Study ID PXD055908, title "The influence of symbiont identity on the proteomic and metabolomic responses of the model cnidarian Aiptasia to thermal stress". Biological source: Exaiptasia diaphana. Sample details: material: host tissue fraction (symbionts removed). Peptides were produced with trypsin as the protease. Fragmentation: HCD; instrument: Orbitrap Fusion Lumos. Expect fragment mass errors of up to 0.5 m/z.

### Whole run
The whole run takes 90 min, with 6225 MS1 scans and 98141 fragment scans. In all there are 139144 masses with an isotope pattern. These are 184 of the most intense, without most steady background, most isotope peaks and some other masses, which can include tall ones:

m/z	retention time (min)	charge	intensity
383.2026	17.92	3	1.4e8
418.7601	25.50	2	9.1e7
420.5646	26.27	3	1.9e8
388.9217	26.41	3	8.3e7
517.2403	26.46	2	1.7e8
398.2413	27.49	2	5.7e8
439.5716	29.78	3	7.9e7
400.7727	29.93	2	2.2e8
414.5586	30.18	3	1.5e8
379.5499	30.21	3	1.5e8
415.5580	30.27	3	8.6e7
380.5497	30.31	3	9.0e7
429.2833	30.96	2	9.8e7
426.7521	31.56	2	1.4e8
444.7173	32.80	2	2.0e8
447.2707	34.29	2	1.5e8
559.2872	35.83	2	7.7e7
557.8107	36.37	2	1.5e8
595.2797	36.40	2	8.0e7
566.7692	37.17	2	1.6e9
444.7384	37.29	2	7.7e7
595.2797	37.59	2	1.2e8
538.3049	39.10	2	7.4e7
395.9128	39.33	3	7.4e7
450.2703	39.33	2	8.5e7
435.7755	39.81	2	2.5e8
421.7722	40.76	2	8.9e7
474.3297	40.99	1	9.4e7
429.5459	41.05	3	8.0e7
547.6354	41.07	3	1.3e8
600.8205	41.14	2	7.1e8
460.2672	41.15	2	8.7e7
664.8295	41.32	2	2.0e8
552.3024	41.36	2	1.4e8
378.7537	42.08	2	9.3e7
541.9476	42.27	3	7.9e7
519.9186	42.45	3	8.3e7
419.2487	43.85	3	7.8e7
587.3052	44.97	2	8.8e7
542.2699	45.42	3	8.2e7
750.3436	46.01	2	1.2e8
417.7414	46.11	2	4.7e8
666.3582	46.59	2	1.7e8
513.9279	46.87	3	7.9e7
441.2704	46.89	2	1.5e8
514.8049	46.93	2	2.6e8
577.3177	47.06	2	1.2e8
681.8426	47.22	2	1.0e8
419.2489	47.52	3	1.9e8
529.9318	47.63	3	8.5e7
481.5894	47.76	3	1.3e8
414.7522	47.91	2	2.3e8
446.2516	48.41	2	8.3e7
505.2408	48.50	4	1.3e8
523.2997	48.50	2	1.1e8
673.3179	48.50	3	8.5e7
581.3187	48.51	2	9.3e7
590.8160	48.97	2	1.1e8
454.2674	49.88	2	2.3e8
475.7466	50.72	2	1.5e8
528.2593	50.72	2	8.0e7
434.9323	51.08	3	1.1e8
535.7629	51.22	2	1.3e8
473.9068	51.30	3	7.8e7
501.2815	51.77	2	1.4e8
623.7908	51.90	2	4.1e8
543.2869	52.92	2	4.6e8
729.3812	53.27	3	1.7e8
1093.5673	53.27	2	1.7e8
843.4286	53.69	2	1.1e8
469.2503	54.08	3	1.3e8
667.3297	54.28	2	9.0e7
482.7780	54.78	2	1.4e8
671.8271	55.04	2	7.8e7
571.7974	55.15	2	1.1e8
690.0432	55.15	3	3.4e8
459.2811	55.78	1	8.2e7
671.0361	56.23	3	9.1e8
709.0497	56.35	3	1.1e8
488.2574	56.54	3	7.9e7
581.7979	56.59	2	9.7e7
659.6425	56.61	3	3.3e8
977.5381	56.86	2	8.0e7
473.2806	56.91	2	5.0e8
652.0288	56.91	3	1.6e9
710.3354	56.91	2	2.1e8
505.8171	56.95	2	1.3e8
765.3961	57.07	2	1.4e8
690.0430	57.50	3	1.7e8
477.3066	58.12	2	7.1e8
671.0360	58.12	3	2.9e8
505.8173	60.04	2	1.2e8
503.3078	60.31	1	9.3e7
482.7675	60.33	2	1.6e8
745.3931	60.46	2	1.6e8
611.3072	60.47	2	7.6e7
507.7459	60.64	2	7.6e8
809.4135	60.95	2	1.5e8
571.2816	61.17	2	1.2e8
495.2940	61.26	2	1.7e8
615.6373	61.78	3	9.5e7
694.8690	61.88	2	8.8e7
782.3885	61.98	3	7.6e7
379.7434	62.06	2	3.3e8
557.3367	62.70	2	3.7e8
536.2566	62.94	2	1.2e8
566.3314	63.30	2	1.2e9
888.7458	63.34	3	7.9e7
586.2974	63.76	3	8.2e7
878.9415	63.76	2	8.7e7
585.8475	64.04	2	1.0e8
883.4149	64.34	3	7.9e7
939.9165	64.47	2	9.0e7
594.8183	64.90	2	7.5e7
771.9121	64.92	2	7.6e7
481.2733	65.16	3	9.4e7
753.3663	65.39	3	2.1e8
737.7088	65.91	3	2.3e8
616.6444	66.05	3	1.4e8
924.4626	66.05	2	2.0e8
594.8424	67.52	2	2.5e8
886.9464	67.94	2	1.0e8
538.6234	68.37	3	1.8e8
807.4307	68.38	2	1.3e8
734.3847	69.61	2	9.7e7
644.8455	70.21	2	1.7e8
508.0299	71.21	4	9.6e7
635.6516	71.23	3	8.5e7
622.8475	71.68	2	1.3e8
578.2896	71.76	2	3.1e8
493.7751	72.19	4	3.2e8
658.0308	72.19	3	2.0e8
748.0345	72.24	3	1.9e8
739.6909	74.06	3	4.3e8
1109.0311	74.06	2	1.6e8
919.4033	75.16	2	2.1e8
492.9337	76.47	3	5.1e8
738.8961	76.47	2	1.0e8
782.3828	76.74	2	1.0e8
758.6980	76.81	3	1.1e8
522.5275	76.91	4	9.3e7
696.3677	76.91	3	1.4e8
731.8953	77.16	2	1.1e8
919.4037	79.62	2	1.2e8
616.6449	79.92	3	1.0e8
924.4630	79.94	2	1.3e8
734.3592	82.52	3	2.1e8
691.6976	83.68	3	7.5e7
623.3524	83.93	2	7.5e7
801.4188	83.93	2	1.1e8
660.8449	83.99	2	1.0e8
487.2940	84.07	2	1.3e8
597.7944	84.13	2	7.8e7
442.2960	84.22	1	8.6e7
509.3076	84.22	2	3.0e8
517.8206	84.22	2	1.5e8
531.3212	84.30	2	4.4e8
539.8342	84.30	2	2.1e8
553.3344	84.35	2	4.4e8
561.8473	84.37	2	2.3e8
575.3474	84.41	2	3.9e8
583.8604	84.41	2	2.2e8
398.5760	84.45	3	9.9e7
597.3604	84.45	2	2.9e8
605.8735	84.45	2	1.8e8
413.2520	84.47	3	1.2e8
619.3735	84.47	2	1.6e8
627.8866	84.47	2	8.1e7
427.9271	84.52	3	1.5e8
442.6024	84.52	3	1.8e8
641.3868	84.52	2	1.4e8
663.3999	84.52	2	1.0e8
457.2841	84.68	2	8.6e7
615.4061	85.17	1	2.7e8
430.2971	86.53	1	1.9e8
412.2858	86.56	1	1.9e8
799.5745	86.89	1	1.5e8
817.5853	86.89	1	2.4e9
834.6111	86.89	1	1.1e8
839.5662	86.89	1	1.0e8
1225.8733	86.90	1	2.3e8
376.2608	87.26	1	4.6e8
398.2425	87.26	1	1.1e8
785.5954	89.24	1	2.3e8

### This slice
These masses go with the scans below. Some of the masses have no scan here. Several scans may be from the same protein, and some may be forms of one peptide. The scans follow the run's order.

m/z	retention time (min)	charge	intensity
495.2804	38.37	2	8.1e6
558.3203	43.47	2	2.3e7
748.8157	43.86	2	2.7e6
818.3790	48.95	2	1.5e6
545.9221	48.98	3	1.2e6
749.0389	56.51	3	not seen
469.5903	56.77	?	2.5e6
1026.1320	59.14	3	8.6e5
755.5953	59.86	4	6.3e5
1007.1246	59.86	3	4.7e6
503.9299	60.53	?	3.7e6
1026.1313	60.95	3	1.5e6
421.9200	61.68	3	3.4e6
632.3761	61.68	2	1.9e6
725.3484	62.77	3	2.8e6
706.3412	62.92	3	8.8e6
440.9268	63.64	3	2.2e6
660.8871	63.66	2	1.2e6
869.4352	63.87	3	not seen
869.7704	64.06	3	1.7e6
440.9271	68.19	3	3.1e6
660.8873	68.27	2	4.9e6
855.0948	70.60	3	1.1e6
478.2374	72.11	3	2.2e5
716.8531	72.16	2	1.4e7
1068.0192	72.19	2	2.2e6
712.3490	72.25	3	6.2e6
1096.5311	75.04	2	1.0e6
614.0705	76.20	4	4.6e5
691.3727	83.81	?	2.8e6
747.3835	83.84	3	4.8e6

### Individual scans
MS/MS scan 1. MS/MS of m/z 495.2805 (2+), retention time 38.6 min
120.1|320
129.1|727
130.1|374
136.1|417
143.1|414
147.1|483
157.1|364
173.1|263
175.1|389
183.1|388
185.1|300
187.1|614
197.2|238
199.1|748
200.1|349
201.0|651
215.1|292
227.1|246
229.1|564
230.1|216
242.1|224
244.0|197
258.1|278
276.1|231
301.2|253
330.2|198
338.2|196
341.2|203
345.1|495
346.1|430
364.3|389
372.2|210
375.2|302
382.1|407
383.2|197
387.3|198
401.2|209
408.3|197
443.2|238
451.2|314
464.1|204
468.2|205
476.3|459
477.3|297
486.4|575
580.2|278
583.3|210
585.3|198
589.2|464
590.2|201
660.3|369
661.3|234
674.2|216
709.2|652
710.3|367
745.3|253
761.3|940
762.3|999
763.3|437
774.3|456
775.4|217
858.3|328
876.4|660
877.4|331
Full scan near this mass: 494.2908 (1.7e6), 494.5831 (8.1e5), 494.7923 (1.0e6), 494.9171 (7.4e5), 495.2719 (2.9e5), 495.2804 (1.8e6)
Rank 1: LDTALTVEK
Certainty: 99%
Source protein: Spectrin beta chain (A0A913X4F3)
Fragment assignments:
y(1)	147.1
a(2)	201.0
b(2)	229.1
y(2)	276.1
b(3)	330.2
y(3)	375.2
b(4)	401.2
y(4)	476.3
precursor-H2O^2+	486.4
y(5)	589.2
y(5) isotope	590.2
y(6)	660.3
y(7)	761.3
y(8)	876.4
y(8) isotope	877.4

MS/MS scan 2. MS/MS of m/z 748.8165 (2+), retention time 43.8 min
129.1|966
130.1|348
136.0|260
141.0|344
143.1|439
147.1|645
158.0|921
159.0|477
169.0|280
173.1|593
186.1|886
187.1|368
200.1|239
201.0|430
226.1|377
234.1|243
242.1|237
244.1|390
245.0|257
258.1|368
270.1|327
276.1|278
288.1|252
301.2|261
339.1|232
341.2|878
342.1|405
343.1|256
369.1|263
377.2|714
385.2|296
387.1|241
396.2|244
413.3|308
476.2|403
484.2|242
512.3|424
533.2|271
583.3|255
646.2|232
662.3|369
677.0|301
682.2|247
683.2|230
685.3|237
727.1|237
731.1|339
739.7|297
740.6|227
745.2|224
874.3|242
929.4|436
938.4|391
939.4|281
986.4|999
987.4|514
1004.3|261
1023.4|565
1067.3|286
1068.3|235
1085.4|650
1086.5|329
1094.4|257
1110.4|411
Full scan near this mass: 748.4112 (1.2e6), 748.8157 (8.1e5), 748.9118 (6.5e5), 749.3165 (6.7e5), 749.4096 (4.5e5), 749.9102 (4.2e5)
Rank 1: NADEEEM[Oxidation]WVTEK
Certainty: 99%
Source protein: Spectrin beta chain (A0A913X4F3)
Fragment assignments:
y(1)-H2O	129.1
y(1)	147.1
a(2)	158.0
imm W	159.0
b(2)-NH3	169.0
b(2)	186.1
y(2)	276.1
b(3)	301.2
y(3)	377.2
y(6)-H2O^2+	396.2
y(4)	476.2
y(5)	662.3
precursor-H2O^2+	739.7
y(7)	938.4
y(7) isotope	939.4
b(8)-NH3	1004.3
y(8)	1067.3
y(8) isotope	1068.3

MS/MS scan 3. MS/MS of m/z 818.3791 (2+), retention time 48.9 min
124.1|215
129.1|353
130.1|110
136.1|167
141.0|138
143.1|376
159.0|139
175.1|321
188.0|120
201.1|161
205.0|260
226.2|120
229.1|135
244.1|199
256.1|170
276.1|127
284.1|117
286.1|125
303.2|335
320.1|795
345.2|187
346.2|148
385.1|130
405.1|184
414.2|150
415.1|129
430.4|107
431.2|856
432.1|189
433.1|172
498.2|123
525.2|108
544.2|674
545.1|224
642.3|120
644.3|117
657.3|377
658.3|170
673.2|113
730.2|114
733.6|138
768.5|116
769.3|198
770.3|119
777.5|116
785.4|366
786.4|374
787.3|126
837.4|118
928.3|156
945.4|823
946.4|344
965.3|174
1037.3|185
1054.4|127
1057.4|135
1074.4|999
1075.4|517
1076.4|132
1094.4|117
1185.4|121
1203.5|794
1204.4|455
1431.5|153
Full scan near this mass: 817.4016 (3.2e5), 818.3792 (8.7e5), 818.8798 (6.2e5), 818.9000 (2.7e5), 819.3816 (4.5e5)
Rank 1: GM[Oxidation]DLEEC[Carbamidomethyl]QIIQQR
Certainty: 99%
Source protein: Spectrin beta chain (A0A913X4F3)
Fragment assignments:
y(1)	175.1
b(2)	205.0
y(2)-NH3	286.1
y(2)	303.2
b(3)	320.1
a(4)	405.1
y(3)-NH3	414.2
y(3)	431.2
y(3) isotope	432.1
b(4)	433.1
y(4)	544.2
y(4) isotope	545.1
y(5)	657.3
y(5) isotope	658.3
b(6)-H2O	673.2
y(6)	785.4
y(7)	945.4
y(7) isotope	946.4
y(8)	1074.4
y(8) isotope	1075.4
y(9)	1203.5
y(9) isotope	1204.4

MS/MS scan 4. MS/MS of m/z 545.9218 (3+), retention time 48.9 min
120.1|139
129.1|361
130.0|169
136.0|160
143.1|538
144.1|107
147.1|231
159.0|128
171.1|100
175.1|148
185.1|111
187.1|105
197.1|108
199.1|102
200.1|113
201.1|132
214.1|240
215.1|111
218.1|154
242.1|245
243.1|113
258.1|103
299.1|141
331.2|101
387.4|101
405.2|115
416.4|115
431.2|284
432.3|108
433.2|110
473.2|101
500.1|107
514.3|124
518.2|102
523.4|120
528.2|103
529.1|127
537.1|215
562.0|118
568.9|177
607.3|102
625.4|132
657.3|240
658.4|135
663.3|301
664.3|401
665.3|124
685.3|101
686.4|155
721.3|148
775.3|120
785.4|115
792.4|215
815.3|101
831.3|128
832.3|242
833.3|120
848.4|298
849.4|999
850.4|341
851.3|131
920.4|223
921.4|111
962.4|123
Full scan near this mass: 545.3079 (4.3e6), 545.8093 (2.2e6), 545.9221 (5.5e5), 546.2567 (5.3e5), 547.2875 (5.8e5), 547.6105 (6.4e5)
The same neutral mass as scan 3, in a different charge state and at about the same time. Shared peaks include scan 3's b(4), y(1), y(3), y(5) and y(6).
Rank 1: GM[Oxidation]DLEEC[Carbamidomethyl]QIIQQR
Certainty: 90%
Source protein: Spectrin beta chain (A0A913X4F3)
Fragment assignments:
y(1)	175.1
y(3)	431.2
y(3) isotope	432.3
b(4)	433.2
y(7)^2+	473.2
b(5)	562.0
y(5)	657.3
y(5) isotope	658.4
y(6)	785.4

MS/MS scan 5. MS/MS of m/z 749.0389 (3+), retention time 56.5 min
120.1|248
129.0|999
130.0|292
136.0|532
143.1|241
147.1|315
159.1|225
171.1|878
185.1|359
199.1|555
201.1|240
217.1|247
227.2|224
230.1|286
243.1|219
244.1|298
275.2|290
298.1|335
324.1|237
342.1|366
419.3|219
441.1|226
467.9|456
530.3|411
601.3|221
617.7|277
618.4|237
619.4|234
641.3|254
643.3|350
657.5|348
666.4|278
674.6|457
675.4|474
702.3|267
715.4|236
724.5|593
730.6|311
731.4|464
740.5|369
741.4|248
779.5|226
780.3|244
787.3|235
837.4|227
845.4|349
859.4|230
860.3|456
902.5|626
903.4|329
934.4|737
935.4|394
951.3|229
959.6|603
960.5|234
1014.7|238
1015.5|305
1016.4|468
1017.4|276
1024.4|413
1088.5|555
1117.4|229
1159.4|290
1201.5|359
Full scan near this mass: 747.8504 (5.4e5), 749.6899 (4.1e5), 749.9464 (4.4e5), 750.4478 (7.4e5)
Rank 1: VVENDDLGYDEHSAEALIKK
Certainty: 99%
Source protein: Spectrin beta chain (A0A913X4F3)
Fragment assignments:
imm Y	136.0
y(1)	147.1
a(2)	171.1
b(2)	199.1
y(2)	275.2
y(12)^2+	702.3
y(14)^2+	787.3
b(15)^2+	837.4
y(8)	859.4
y(16)^2+	902.5
y(17)^2+	959.6
y(18)^2+	1024.4

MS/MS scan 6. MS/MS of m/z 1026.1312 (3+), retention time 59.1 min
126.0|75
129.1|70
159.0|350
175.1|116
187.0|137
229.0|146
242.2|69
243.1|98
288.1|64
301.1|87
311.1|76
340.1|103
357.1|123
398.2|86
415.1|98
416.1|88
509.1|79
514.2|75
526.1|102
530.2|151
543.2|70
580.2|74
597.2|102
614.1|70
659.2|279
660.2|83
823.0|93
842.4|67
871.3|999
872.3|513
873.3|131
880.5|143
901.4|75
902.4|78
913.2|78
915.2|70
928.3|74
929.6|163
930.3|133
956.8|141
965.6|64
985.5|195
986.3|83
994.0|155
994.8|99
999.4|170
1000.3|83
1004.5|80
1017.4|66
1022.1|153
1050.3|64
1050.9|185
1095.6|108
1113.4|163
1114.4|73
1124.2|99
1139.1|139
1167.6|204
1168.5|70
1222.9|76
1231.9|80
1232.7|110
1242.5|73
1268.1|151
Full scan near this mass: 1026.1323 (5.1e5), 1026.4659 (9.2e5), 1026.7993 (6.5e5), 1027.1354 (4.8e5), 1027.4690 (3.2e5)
Rank 1: SVNNQAESFLQVDDDD[Carbamidomethyl]ENKPDENQIR
Certainty: 20%
Not ruled out: SVNNQAESFLQVDDD[Carbamidomethyl]DENKPDENQIR (prob. 20%); SVNNQAESFLQVDD[Carbamidomethyl]DDENKPDENQIR (prob. 20%)
The fragments leave the site open.
Source protein: Spectrin beta chain (A0A913X4F3), if the peptide is right
Fragment assignments (top candidate):
a(2)	159.0
y(1)	175.1
b(2)	187.0
y(2)	288.1
b(3)	301.1
y(3)-H2O or b(4)-NH3	398.2
b(4)	415.1
y(3)	416.1
b(5)-NH3	526.1
y(4)	530.2
b(5)	543.2
b(6)-NH3	597.2
b(6)	614.1
y(5)	659.2
y(5) isotope	660.2
y(13)^2+ or b(15)-H2O^2+	823.0
y(7)	871.3
y(7) isotope	872.3
y(14)^2+	880.5
y(16)^2+	994.0
y(8)	999.4
y(8) isotope	1000.3
y(17)^2+	1050.9
y(9)	1113.4
y(9) isotope	1114.4
y(18)^2+	1124.2
y(19)^2+	1167.6
y(20)-H2O^2+	1222.9
y(20)^2+	1231.9
y(10)	1242.5

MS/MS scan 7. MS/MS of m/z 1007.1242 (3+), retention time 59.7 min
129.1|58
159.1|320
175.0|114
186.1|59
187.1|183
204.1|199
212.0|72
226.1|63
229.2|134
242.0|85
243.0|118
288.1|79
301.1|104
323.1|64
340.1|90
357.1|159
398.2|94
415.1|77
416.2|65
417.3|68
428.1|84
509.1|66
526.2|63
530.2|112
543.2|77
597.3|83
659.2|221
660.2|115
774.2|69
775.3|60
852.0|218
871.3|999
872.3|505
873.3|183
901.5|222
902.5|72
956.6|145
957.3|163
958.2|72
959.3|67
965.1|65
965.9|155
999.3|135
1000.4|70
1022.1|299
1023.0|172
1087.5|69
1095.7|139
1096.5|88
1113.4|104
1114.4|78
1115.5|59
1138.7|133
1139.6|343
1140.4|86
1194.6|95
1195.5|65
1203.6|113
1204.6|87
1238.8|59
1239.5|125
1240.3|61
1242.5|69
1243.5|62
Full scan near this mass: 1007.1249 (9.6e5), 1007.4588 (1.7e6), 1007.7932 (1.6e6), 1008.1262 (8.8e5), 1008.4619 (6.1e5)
Rank 1: SVNNQAESFLQVDDDDENKPDENQIR
Certainty: 99%
Source protein: Spectrin beta chain (A0A913X4F3)
Fragment assignments:
a(2)	159.1
y(1)	175.0
b(2)	187.1
y(2)	288.1
b(3)	301.1
y(3)-H2O or b(4)-NH3	398.2
b(4)	415.1
b(5)-NH3	526.2
y(4)	530.2
b(5)	543.2
b(6)-NH3	597.3
y(5)	659.2
y(5) isotope	660.2
y(14)^2+	852.0
y(7)	871.3
y(7) isotope	872.3
y(15)^2+	901.5
y(16)^2+	965.9
y(8)	999.3
y(8) isotope	1000.4
y(17)^2+	1022.1
y(18)^2+	1095.7
y(9)	1113.4
y(9) isotope	1114.4
y(20)-H2O^2+	1194.6
y(20)^2+	1203.6
y(21)^2+	1239.5
y(10)	1242.5
y(10) isotope	1243.5

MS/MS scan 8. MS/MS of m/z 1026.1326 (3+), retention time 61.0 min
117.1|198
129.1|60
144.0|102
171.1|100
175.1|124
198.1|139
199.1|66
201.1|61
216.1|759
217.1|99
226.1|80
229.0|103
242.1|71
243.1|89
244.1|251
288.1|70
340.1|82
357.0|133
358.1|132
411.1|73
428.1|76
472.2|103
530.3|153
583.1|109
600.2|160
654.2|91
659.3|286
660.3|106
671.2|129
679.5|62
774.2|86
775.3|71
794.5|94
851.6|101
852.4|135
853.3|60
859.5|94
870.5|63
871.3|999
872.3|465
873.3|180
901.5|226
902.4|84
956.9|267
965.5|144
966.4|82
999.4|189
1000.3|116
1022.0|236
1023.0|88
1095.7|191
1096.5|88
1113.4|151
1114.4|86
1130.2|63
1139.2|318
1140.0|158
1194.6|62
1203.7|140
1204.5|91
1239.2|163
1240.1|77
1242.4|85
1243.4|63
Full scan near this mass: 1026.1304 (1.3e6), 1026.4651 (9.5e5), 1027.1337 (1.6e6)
Against scan 7, this peptide measures about 57.03 Da heavier. The peaks in common include scan 7's y(9), y(10), y(15)^2+, y(16)^2+, y(17)^2+, y(18)^2+, y(20)^2+ and y(21)^2+. Shifted by that mass: scan 7's b(2) to 244.1, b(4) to 472.2, b(5) to 600.2.
Rank 1: [Carbamidomethyl]-SVNNQAESFLQVDDDDENKPDENQIR
Certainty: 70%
Source protein: Spectrin beta chain (A0A913X4F3), if the peptide is right
Fragment assignments:
a(1)	117.1
y(1)	175.1
a(2)	216.1
b(2)-H2O	226.1
b(2)	244.1
y(2)	288.1
b(3)-H2O	340.1
b(4)	472.2
y(4)	530.3
b(5)-NH3	583.1
b(5)	600.2
b(6)-NH3	654.2
y(5)	659.3
y(5) isotope	660.3
b(6)	671.2
y(11)^2+	679.5
y(6)	774.2
y(13)^2+	794.5
y(7)	871.3
y(7) isotope	872.3
y(15)^2+	901.5
y(16)^2+	965.5
y(8)	999.4
y(8) isotope	1000.3
y(17)^2+	1022.0
y(18)^2+	1095.7
y(9)	1113.4
y(9) isotope	1114.4
y(19)-H2O^2+	1130.2
y(19)^2+	1139.2
y(20)-H2O^2+	1194.6
y(20)^2+	1203.7
y(21)^2+	1239.2
y(10)	1242.4
y(10) isotope	1243.4

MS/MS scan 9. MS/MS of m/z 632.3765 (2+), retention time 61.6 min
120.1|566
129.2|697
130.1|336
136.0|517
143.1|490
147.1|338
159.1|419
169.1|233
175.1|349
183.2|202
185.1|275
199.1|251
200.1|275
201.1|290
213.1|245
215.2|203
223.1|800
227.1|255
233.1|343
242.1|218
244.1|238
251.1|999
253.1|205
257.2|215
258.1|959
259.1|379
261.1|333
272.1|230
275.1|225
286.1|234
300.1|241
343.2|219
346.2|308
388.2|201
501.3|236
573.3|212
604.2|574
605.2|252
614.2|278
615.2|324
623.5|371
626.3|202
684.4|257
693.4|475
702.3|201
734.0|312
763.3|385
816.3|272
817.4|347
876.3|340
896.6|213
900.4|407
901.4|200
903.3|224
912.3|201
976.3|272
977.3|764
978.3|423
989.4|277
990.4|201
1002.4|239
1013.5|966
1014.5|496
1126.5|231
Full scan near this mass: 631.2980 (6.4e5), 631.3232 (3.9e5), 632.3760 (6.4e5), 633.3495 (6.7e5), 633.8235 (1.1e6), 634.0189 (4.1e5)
Rank 1: HLLGVQDLLQK
Certainty: 99%
Source protein: Spectrin beta chain (A0A913X4F3)
Fragment assignments:
y(1)	147.1
a(2)	223.1
b(2)-H2O	233.1
b(2)	251.1
y(2)-H2O	257.2
y(2)	275.1
b(3)-H2O	346.2
y(3)	388.2
y(4)	501.3
precursor-H2O^2+	623.5
b(7)	763.3
b(8)	876.3
y(8)	900.4
y(8) isotope	901.4
b(9)	989.4
b(9) isotope	990.4
y(9)	1013.5
y(9) isotope	1014.5
y(10)	1126.5

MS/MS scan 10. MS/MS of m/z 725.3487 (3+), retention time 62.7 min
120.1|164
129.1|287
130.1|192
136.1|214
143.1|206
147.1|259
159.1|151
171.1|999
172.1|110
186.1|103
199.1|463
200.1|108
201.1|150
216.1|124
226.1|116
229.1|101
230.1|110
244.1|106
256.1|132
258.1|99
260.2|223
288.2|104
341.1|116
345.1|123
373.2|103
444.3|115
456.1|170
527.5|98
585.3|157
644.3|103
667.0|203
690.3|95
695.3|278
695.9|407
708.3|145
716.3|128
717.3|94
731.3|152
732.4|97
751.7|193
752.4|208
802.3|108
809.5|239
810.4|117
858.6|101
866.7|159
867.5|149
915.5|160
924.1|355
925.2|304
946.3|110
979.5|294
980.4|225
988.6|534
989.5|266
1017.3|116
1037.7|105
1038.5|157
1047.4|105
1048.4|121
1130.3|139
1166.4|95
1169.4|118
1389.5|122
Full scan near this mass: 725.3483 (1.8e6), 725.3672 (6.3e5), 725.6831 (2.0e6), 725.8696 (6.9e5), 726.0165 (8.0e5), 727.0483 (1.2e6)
Relative to scan 5, this peptide measures about 71.07 Da lighter. Shared peaks include scan 5's b(2) and y(1). Shifted by that mass, divided by the ion's charge: that scan's y(12)^2+ to 667.0 (y(11)^2+ here), y(17)^2+ to 924.1 (y(16)^2+ here), y(18)^2+ to 988.6 (y(17)^2+ here).
Rank 1: VVENDDLGYDEH[Carbamidomethyl]SAEALIK
Certainty: 75%
Not ruled out: VVENDDLGYD[Carbamidomethyl]EHSAEALIK (prob. 5%); VVENDDLGYDE[Carbamidomethyl]HSAEALIK (prob. 5%)
The fragments leave the site open.
Source protein: Spectrin beta chain (A0A913X4F3)
Fragment assignments (top candidate):
y(1)-H2O	129.1
imm Y	136.1
y(1)	147.1
a(2)	171.1
b(2)	199.1
y(2)	260.2
y(3)	373.2
y(4)	444.3
y(10)^2+	585.3
y(6)	644.3
y(11)^2+	667.0
y(12)^2+	695.3
y(7)	731.3
y(14)^2+	809.5
y(16)^2+	924.1
y(17)^2+	988.6
y(10)	1169.4
y(12)	1389.5

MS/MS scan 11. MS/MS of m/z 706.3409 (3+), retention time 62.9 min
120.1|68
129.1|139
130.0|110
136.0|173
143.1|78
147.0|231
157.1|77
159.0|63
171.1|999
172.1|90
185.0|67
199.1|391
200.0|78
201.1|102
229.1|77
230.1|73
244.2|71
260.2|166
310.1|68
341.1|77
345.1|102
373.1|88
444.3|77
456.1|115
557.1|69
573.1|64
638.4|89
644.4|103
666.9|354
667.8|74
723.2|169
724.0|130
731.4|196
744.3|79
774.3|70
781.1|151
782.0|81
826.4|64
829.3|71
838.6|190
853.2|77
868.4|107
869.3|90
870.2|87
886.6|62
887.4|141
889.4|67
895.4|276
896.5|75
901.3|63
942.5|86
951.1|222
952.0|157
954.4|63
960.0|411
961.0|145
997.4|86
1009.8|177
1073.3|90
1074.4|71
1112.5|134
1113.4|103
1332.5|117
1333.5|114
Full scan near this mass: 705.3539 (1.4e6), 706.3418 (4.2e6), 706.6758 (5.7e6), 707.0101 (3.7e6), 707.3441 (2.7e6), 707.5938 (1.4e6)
Relative to scan 5, this peptide measures about 128.09 Da lighter. Shared peaks include that scan's b(2) and y(1). Moved by the same mass, divided by the ion's charge: that scan's y(8) to 731.4 (y(7) here), y(12)^2+ to 638.4 (y(11)^2+ here), y(14)^2+ to 723.2 (y(13)^2+ here), y(16)^2+ to 838.6 (y(15)^2+ here), y(17)^2+ to 895.4 (y(16)^2+ here).
Rank 1: VVENDDLGYDEHSAEALIK
Certainty: 99%
Source protein: Spectrin beta chain (A0A913X4F3)
Fragment assignments:
y(1)-H2O	129.1
imm Y	136.0
y(1)	147.0
a(2)	171.1
b(2)	199.1
y(2)	260.2
b(3)-H2O	310.1
y(3)	373.1
y(4)	444.3
y(5)	573.1
y(11)^2+	638.4
y(6)	644.4
y(12)^2+	666.9
y(13)^2+	723.2
y(7)	731.4
y(14)^2+	781.1
y(15)-H2O^2+	829.3
y(15)^2+	838.6
y(8)	868.4
y(16)^2+	895.4
y(17)^2+	960.0
y(9)	997.4
y(18)^2+	1009.8
y(10)	1112.5
y(10) isotope	1113.4
y(12)	1332.5
y(12) isotope	1333.5

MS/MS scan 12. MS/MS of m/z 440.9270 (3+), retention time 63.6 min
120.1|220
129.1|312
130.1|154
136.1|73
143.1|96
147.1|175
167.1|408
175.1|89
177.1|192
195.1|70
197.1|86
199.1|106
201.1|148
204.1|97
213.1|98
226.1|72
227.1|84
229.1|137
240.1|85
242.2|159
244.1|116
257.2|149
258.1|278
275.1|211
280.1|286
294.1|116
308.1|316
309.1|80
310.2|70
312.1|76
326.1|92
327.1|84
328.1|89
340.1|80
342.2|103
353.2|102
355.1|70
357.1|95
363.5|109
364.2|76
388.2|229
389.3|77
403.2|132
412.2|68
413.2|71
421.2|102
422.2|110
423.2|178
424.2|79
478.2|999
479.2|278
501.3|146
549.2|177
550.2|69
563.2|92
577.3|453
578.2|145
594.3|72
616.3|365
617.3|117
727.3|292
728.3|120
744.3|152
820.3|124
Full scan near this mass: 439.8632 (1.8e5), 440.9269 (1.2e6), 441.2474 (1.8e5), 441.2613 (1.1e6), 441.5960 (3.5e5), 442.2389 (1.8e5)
Rank 1: [Carbamidomethyl]-HLLGVQDLLQK
Certainty: 40%
Not ruled out: H[Carbamidomethyl]LLGVQDLLQK (prob. 35%)
The fragments leave the site open.
Source protein: Spectrin beta chain (A0A913X4F3), if the peptide is right
Fragment assignments (top candidate):
y(1)-H2O	129.1
y(1)	147.1
a(1)	167.1
b(1)	195.1
y(2)-NH3	258.1
y(2)	275.1
a(2) or b(5)-H2O^2+	280.1
b(2)	308.1
b(6)^2+	353.2
y(3)	388.2
y(3) isotope	389.3
b(3)-H2O	403.2
y(7)-H2O^2+	413.2
b(3)	421.2
y(7)^2+	422.2
b(4)	478.2
b(4) isotope	479.2
y(4)	501.3
b(5)	577.3
b(5) isotope	578.2
y(5)	616.3
y(5) isotope	617.3
y(6)	744.3
b(7)	820.3

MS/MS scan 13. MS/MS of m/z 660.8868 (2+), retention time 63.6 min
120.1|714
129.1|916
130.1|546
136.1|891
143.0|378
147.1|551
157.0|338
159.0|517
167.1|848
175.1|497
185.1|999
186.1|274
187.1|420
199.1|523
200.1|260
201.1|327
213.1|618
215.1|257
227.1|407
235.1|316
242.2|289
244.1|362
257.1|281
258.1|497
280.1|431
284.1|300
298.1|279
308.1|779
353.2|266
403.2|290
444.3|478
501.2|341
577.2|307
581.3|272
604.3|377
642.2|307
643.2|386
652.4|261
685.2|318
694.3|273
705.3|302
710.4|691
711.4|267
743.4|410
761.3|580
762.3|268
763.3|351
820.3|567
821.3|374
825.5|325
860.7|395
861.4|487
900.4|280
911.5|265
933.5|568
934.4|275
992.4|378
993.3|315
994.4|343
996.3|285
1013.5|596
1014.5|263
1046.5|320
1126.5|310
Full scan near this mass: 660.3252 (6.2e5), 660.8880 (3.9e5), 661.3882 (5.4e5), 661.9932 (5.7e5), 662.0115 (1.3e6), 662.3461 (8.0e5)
Compared with scan 9, this peptide measures about 57.02 Da heavier. Shared peaks include scan 9's y(1), y(4), y(8), y(9) and y(10). Shifted by that mass: that scan's b(2) to 308.1, b(7) to 820.3, b(8) to 933.5.
Rank 1: H[Carbamidomethyl]LLGVQDLLQK
Certainty: 85%
Source protein: Spectrin beta chain (A0A913X4F3)
Fragment assignments:
y(1)-H2O	129.1
y(1)	147.1
a(1)	167.1
y(2)-H2O	257.1
a(2)	280.1
b(2)	308.1
b(6)^2+	353.2
b(3)-H2O	403.2
y(4)	501.2
b(7)	820.3
b(7) isotope	821.3
y(8)	900.4
b(8)	933.5
b(8) isotope	934.4
y(9)	1013.5
y(9) isotope	1014.5
y(10)	1126.5

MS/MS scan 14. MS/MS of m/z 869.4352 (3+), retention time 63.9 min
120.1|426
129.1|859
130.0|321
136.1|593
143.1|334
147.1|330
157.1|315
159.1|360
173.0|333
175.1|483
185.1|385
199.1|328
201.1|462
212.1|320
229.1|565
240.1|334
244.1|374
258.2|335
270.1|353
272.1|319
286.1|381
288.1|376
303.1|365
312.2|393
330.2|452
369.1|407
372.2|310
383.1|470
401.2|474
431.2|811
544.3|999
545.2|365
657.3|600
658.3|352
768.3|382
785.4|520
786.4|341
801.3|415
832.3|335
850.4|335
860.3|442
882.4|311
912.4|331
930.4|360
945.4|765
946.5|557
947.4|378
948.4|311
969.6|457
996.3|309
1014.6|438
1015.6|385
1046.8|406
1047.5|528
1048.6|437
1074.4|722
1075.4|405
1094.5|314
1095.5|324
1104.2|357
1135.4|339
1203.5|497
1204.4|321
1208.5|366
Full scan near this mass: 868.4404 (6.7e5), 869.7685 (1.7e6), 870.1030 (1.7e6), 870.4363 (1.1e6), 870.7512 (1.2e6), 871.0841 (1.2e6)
Against scan 3, this peptide measures about 970.54 Da heavier. Recurring here: scan 3's y(2), y(3), y(4), y(5), y(6), y(7), y(8) and y(9).
Rank 1: LDTALTVEKGM[Oxidation]DLEEC[Carbamidomethyl]QIIQQR
Certainty: 99%
Source protein: Spectrin beta chain (A0A913X4F3)
Fragment assignments:
y(1)-H2O	157.1
y(1)	175.1
a(2)	201.1
b(2)	229.1
y(2)	303.1
b(3)	330.2
b(4)	401.2
y(3)	431.2
y(4)	544.3
y(4) isotope	545.2
y(5)	657.3
y(6)	785.4
y(6) isotope	786.4
y(14)^2+	882.4
y(7)	945.4
y(7) isotope	946.5
y(16)^2+	996.3
y(8)	1074.4
y(8) isotope	1075.4
y(9)	1203.5
y(9) isotope	1204.4

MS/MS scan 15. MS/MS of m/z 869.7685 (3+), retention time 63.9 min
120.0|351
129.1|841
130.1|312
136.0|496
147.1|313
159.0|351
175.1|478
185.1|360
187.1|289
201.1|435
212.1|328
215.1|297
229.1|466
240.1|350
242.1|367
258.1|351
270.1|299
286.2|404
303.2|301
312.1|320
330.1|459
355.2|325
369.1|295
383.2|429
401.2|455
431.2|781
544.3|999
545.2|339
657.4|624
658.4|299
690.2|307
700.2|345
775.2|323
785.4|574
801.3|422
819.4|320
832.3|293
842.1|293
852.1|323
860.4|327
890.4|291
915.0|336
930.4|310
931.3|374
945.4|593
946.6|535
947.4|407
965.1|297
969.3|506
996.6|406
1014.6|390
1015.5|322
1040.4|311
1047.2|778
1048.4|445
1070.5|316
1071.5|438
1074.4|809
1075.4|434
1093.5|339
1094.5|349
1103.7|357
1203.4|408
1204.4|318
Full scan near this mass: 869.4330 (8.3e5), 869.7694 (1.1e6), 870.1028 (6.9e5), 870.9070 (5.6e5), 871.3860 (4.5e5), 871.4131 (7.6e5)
Rank 1: LDTALTVEKGM[Oxidation]DLEEC[Carbamidomethyl]QIIQQR at M+1
Certainty: 99%
Source protein: Spectrin beta chain (A0A913X4F3)
Fragment assignments:
y(1)	175.1
a(2)	201.1
b(2)	229.1
y(2)	303.2
b(3)-H2O	312.1
b(3)	330.1
b(4)-H2O	383.2
b(4)	401.2
y(3)	431.2
y(4)	544.3
y(4) isotope	545.2
y(5)	657.4
y(5) isotope	658.4
y(6)	785.4
y(7)	945.4
y(16)^2+	996.6
y(17)^2+	1047.2
y(8)	1074.4
y(8) isotope	1075.4
y(18)^2+	1103.7
y(9)	1203.4
y(9) isotope	1204.4

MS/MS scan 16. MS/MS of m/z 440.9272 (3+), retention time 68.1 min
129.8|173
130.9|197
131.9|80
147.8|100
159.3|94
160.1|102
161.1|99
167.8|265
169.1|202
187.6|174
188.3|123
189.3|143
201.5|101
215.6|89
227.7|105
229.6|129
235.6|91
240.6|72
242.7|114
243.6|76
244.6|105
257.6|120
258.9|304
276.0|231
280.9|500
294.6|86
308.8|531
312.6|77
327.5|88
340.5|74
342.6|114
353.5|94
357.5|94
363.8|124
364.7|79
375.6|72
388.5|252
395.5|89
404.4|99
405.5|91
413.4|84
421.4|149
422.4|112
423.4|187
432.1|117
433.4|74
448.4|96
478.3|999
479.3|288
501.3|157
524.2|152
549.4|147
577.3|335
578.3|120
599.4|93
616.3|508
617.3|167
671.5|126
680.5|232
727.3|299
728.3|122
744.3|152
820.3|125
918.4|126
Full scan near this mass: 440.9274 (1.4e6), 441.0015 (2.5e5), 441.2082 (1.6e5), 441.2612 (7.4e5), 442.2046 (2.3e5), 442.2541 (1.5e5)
Rank 1: [Carbamidomethyl]-HLLGVQDLLQK
Certainty: 45%
Not ruled out: H[Carbamidomethyl]LLGVQDLLQK (prob. 25%)
The fragments leave the site open.
Source protein: Spectrin beta chain (A0A913X4F3), if the peptide is right
Fragment assignments (top candidate):
y(5)^2+	308.8
b(6)^2+	353.5
b(3)	421.4
b(4)	478.3
b(4) isotope	479.3
y(4)	501.3
b(5)	577.3
b(5) isotope	578.3
y(5)	616.3
y(5) isotope	617.3
y(6)	744.3
b(7)	820.3

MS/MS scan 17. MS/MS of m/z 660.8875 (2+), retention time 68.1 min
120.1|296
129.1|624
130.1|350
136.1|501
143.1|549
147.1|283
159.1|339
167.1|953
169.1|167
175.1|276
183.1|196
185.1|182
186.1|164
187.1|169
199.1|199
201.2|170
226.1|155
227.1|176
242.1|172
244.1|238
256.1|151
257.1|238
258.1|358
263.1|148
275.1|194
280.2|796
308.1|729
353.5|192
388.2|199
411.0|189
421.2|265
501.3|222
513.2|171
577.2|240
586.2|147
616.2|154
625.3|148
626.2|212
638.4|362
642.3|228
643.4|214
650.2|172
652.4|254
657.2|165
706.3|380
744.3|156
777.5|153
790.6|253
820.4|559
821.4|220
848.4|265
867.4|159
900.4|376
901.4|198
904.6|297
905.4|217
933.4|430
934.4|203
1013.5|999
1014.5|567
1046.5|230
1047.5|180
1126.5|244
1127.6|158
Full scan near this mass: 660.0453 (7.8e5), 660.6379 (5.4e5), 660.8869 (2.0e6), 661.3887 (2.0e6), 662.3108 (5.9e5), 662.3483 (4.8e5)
Same precursor as scan 13, but 5 min later. The peaks in common include scan 13's b(2), b(7), b(8), y(1), y(4), y(8), y(9) and y(10).
Rank 1: H[Carbamidomethyl]LLGVQDLLQK
Certainty: 80%
Not ruled out: [Carbamidomethyl]-HLLGVQDLLQK (prob. 10%)
The fragments leave the site open.
Source protein: Spectrin beta chain (A0A913X4F3)
Fragment assignments (top candidate):
y(1)-H2O	129.1
y(1)	147.1
a(1)	167.1
y(2)-H2O	257.1
y(2)-NH3	258.1
y(2)	275.1
a(2)	280.2
b(2)	308.1
y(3)	388.2
b(3)	421.2
y(4)	501.3
b(5)	577.2
y(5)	616.2
y(6)	744.3
b(7)	820.4
b(7) isotope	821.4
y(8)	900.4
y(8) isotope	901.4
b(8)	933.4
b(8) isotope	934.4
y(9)	1013.5
y(9) isotope	1014.5
b(9)	1046.5
b(9) isotope	1047.5
y(10)	1126.5
y(10) isotope	1127.6

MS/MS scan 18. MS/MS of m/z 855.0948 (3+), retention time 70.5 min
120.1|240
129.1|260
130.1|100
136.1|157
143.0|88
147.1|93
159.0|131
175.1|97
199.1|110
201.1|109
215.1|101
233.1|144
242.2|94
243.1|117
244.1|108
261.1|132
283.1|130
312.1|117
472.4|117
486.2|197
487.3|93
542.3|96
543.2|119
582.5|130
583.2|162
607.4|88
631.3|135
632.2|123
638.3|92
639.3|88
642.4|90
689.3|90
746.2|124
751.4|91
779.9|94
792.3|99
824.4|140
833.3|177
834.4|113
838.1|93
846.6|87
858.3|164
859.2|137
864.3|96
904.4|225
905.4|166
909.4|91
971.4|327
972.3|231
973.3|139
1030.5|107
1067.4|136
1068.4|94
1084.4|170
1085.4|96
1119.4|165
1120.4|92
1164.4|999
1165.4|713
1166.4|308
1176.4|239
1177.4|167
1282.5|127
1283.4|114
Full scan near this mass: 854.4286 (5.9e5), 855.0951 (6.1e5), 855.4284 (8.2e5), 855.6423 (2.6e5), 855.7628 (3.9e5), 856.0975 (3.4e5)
Rank 1: AVTRN[Deamidated]GEELLESVPYASDTIQNR
Certainty: 90%
Source protein: Spectrin beta chain (A0A913X4F3)
Fragment assignments:
imm Y	136.1
a(2)	143.0
y(1)	175.1
b(9)^2+	486.2
b(5)	543.2
b(11)^2+	607.4
y(5)	631.3
y(6)	746.2
y(7)	833.3
y(7) isotope	834.4
b(8)	858.3
y(8)	904.4
y(8) isotope	905.4
b(9)	971.4
b(9) isotope	972.3
y(9)	1067.4
b(10)	1084.4
b(10) isotope	1085.4
y(10)	1164.4
y(10) isotope	1165.4

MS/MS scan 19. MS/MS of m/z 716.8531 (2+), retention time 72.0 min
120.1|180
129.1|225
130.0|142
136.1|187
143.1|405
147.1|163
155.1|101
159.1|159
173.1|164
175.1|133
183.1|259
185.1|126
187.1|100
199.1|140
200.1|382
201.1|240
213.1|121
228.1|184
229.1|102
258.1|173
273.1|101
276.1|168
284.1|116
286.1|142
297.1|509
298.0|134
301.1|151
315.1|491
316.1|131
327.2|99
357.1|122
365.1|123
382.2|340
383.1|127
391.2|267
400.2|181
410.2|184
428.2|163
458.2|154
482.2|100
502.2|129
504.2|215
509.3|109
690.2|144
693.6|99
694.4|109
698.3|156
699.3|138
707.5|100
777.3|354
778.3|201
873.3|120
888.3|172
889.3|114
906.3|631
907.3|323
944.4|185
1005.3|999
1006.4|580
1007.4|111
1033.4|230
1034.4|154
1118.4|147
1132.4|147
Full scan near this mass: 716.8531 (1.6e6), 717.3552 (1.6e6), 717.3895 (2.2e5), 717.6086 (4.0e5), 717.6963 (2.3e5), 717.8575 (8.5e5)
Rank 1: EANIVESWIDEK
Certainty: 99%
Source protein: Spectrin beta chain (A0A913X4F3)
Fragment assignments:
y(1)-H2O	129.1
y(1)	147.1
imm W	159.1
a(2)	173.1
b(2)-H2O	183.1
y(2)-H2O	258.1
y(2)	276.1
b(3)-H2O	297.1
b(3)	315.1
y(3)	391.2
a(4)	400.2
b(4)-H2O	410.2
b(4)	428.2
y(4)	504.2
b(5)-H2O	509.3
y(5)	690.2
y(6)	777.3
y(6) isotope	778.3
y(7)-H2O	888.3
y(7)-H2O isotope	889.3
y(7)	906.3
y(7) isotope	907.3
y(8)	1005.3
y(8) isotope	1006.4
y(9)	1118.4

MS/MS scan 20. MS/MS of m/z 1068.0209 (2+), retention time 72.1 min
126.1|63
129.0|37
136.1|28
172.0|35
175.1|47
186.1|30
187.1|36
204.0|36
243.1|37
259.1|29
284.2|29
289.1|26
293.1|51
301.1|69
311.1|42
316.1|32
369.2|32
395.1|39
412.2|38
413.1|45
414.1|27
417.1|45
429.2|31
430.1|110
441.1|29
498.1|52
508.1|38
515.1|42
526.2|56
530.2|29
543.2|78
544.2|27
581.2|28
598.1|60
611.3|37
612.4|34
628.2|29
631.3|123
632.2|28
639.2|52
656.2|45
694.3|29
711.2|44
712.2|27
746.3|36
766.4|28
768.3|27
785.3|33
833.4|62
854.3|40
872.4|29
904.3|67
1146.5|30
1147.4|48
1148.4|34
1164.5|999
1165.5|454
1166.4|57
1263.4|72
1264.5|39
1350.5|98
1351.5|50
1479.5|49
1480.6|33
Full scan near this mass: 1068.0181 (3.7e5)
Compared with scan 18, this peptide measures about 428.24 Da lighter. Recurring here: that scan's y(1), y(5), y(6), y(7), y(8) and y(10). Shifted by that mass: that scan's b(8) to 430.1 (b(4) here), b(9) to 543.2 (b(5) here), b(10) to 656.2 (b(6) here).
Rank 1: NGEELLESVPYASDTIQNR
Certainty: 99%
Source protein: Spectrin beta chain (A0A913X4F3)
Fragment assignments:
imm Y	136.1
b(2)	172.0
y(1)	175.1
y(2)	289.1
b(3)	301.1
b(4)-H2O	412.2
b(4)-NH3	413.1
y(3)	417.1
b(4)	430.1
a(5)	515.1
b(5)-NH3	526.2
y(4)	530.2
b(5)	543.2
b(5) isotope	544.2
a(6)	628.2
y(5)	631.3
b(6)-NH3	639.2
b(6)	656.2
y(6)	746.3
b(7)-NH3	768.3
b(7)	785.3
y(7)	833.4
b(8)-H2O	854.3
b(8)	872.4
y(8)	904.3
y(10)-H2O	1146.5
y(10)-NH3	1147.4
y(10)-NH3 isotope	1148.4
y(10)	1164.5
y(10) isotope	1165.5
y(12)	1350.5
y(12) isotope	1351.5
y(13)	1479.5
y(13) isotope	1480.6

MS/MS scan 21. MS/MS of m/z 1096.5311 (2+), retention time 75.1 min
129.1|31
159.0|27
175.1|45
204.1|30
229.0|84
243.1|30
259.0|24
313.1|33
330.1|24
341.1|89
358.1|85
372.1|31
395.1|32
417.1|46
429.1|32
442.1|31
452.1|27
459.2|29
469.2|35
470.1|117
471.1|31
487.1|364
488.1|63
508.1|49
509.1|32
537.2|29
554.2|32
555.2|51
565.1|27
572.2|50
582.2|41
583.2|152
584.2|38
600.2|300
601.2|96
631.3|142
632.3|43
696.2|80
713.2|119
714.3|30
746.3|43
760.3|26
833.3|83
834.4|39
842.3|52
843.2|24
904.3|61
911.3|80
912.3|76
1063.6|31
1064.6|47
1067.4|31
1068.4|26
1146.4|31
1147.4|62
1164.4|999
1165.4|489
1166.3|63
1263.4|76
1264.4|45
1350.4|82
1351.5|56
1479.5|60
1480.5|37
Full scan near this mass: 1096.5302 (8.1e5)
Relative to scan 20, the neutral mass is about 57.02 Da heavier. Recurring here: scan 20's y(3), y(5), y(6), y(7), y(8), y(10), y(12) and y(13). Shifted by that mass: scan 20's b(2) to 229.0, b(3) to 358.1, b(4) to 487.1, b(5) to 600.2, b(6) to 713.2.
Rank 1: [Carbamidomethyl]-NGEELLESVPYASDTIQNR
Certainty: 70%
Source protein: Spectrin beta chain (A0A913X4F3), if the peptide is right
Fragment assignments:
y(1)	175.1
b(2)	229.0
a(3)	330.1
b(3)-NH3	341.1
b(3)	358.1
y(3)	417.1
a(4)	459.2
b(4)-H2O	469.2
b(4)-NH3	470.1
b(4)-NH3 isotope	471.1
b(4)	487.1
b(4) isotope	488.1
a(5)	572.2
b(5)-H2O	582.2
b(5)-NH3	583.2
b(5)-NH3 isotope	584.2
b(5)	600.2
b(5) isotope	601.2
y(5)	631.3
b(6)-NH3	696.2
b(6)	713.2
b(6) isotope	714.3
y(6)	746.3
y(7)	833.3
y(7) isotope	834.4
b(7)	842.3
b(7) isotope	843.2
y(8)	904.3
b(8)-H2O	911.3
y(9)	1067.4
y(9) isotope	1068.4
y(10)-H2O	1146.4
y(10)-NH3	1147.4
y(10)	1164.4
y(10) isotope	1165.4
y(11)	1263.4
y(11) isotope	1264.4
y(12)	1350.4
y(12) isotope	1351.5
y(13)	1479.5
y(13) isotope	1480.5

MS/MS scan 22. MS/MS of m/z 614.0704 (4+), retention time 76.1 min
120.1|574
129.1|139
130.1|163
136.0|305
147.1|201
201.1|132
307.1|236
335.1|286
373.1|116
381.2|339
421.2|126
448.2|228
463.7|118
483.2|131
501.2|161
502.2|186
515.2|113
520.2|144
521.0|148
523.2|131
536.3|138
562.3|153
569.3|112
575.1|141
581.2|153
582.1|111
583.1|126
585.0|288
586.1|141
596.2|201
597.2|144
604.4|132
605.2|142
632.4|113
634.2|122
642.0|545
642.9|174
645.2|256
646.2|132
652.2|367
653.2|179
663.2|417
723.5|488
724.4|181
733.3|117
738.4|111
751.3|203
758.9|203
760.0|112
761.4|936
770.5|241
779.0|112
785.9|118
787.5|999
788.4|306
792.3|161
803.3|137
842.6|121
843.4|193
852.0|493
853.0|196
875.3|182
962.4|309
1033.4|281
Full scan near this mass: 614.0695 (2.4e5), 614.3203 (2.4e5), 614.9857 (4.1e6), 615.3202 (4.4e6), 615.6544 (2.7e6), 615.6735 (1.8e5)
Rank 1: EH[Carbamidomethyl]QAEVEGAYNELLQLAAVRR
Certainty: 45%
Not ruled out: E[Carbamidomethyl]HQAEVEGAYNELLQLAAVRR (prob. 15%); EHQAE[Carbamidomethyl]VEGAYNELLQLAAVRR (prob. 10%)
The fragments leave the site open.
Source protein: Spectrin beta chain (A0A913X4F3), if the peptide is right
Fragment assignments (top candidate):
imm Y	136.0
y(4)	501.2
b(4)	523.2
y(10)^2+	585.0
b(5)-H2O or b(11)-H2O^2+	634.2
y(11)^2+	642.0
b(5)	652.2
b(5) isotope	653.2
y(12)^2+	723.5
b(6)-H2O	733.3
b(6)	751.3
y(13)^2+	758.9
y(14)^2+	787.5
y(15)^2+	852.0

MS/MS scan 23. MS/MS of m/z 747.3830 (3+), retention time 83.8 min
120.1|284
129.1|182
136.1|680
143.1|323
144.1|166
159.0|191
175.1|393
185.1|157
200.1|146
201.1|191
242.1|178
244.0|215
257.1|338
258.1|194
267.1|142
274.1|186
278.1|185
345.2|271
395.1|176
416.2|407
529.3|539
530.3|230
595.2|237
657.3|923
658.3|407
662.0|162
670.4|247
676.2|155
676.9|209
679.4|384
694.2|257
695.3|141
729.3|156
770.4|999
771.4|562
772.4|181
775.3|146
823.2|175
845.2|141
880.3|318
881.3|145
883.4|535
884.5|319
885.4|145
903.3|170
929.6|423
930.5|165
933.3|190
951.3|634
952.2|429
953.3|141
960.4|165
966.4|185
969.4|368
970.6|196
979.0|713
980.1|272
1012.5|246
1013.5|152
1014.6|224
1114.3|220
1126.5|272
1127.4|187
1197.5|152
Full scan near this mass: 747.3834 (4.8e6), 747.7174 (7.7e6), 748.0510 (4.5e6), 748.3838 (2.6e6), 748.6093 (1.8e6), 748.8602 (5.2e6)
Rank 1: EHQAEVEGAYNELLQLAAVR
Certainty: 99%
Source protein: Spectrin beta chain (A0A913X4F3)
Fragment assignments:
imm Y	136.1
y(1)	175.1
y(2)-NH3	257.1
b(2)	267.1
y(2)	274.1
y(3)	345.2
b(3)	395.1
y(4)	416.2
y(5)	529.3
y(5) isotope	530.3
b(5)	595.2
y(6)	657.3
y(6) isotope	658.3
b(12)-H2O^2+	670.4
b(6)-H2O	676.2
b(12)^2+	679.4
b(6)	694.2
b(6) isotope	695.3
y(7)	770.4
y(7) isotope	771.4
b(7) or y(15)^2+	823.2
b(8)	880.3
b(8) isotope	881.3
y(8)	883.4
y(8) isotope	884.5
b(9)-H2O	933.3
b(9)	951.3
b(9) isotope	952.2
y(9)	1012.5
y(9) isotope	1013.5
b(10)	1114.3
y(10)	1126.5
y(10) isotope	1127.4

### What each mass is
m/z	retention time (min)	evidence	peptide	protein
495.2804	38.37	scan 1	LDTALTVEK	Spectrin beta chain (A0A913X4F3)
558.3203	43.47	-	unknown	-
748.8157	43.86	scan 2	NADEEEM[Oxidation]WVTEK	Spectrin beta chain (A0A913X4F3)
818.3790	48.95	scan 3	GM[Oxidation]DLEEC[Carbamidomethyl]QIIQQR	Spectrin beta chain (A0A913X4F3)
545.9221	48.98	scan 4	GM[Oxidation]DLEEC[Carbamidomethyl]QIIQQR	Spectrin beta chain (A0A913X4F3)
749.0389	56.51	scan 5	VVENDDLGYDEHSAEALIKK	Spectrin beta chain (A0A913X4F3)
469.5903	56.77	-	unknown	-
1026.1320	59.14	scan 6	SVNNQAESFLQVDDDD[Carbamidomethyl]ENKPDENQIR (only a guess)	Spectrin beta chain (A0A913X4F3), if the peptide is right
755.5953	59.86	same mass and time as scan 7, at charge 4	SVNNQAESFLQVDDDDENKPDENQIR	Spectrin beta chain (A0A913X4F3)
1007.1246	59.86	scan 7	SVNNQAESFLQVDDDDENKPDENQIR	Spectrin beta chain (A0A913X4F3)
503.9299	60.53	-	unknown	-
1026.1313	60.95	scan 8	[Carbamidomethyl]-SVNNQAESFLQVDDDDENKPDENQIR (uncertain)	Spectrin beta chain (A0A913X4F3), if the peptide is right
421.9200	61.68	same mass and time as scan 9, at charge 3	HLLGVQDLLQK	Spectrin beta chain (A0A913X4F3)
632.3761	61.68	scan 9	HLLGVQDLLQK	Spectrin beta chain (A0A913X4F3)
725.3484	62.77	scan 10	VVENDDLGYDEH[Carbamidomethyl]SAEALIK (site uncertain)	Spectrin beta chain (A0A913X4F3)
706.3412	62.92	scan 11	VVENDDLGYDEHSAEALIK	Spectrin beta chain (A0A913X4F3)
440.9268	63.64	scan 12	[Carbamidomethyl]-HLLGVQDLLQK (only a guess)	Spectrin beta chain (A0A913X4F3), if the peptide is right
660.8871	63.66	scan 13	H[Carbamidomethyl]LLGVQDLLQK	Spectrin beta chain (A0A913X4F3)
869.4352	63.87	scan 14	LDTALTVEKGM[Oxidation]DLEEC[Carbamidomethyl]QIIQQR	Spectrin beta chain (A0A913X4F3)
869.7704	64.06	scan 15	LDTALTVEKGM[Oxidation]DLEEC[Carbamidomethyl]QIIQQR at M+1	Spectrin beta chain (A0A913X4F3)
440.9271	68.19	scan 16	[Carbamidomethyl]-HLLGVQDLLQK (only a guess)	Spectrin beta chain (A0A913X4F3), if the peptide is right
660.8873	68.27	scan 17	H[Carbamidomethyl]LLGVQDLLQK (site uncertain)	Spectrin beta chain (A0A913X4F3)
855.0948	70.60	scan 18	AVTRN[Deamidated]GEELLESVPYASDTIQNR	Spectrin beta chain (A0A913X4F3)
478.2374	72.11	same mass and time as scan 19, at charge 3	EANIVESWIDEK	Spectrin beta chain (A0A913X4F3)
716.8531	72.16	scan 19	EANIVESWIDEK	Spectrin beta chain (A0A913X4F3)
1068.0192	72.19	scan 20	NGEELLESVPYASDTIQNR	Spectrin beta chain (A0A913X4F3)
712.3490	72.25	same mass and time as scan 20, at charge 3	NGEELLESVPYASDTIQNR	Spectrin beta chain (A0A913X4F3)
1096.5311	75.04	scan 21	[Carbamidomethyl]-NGEELLESVPYASDTIQNR (uncertain)	Spectrin beta chain (A0A913X4F3), if the peptide is right
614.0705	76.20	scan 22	EH[Carbamidomethyl]QAEVEGAYNELLQLAAVRR (only a guess)	Spectrin beta chain (A0A913X4F3), if the peptide is right
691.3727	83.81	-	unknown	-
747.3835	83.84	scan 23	EHQAEVEGAYNELLQLAAVR	Spectrin beta chain (A0A913X4F3)

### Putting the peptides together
- Scans 1, 2, 3, 4, 5, 7, 9, 10, 11, 13, 14, 15, 17, 18, 19, 20 and 23: 12 peptides of Spectrin beta chain (A0A913X4F3). These scans cover residues 596-606, 623-668, 684-695, 734-756, 804-823, 895-906 and 910-931 of its 2353 residues. Scans 6, 8, 12, 16, 21 and 22 may belong here too.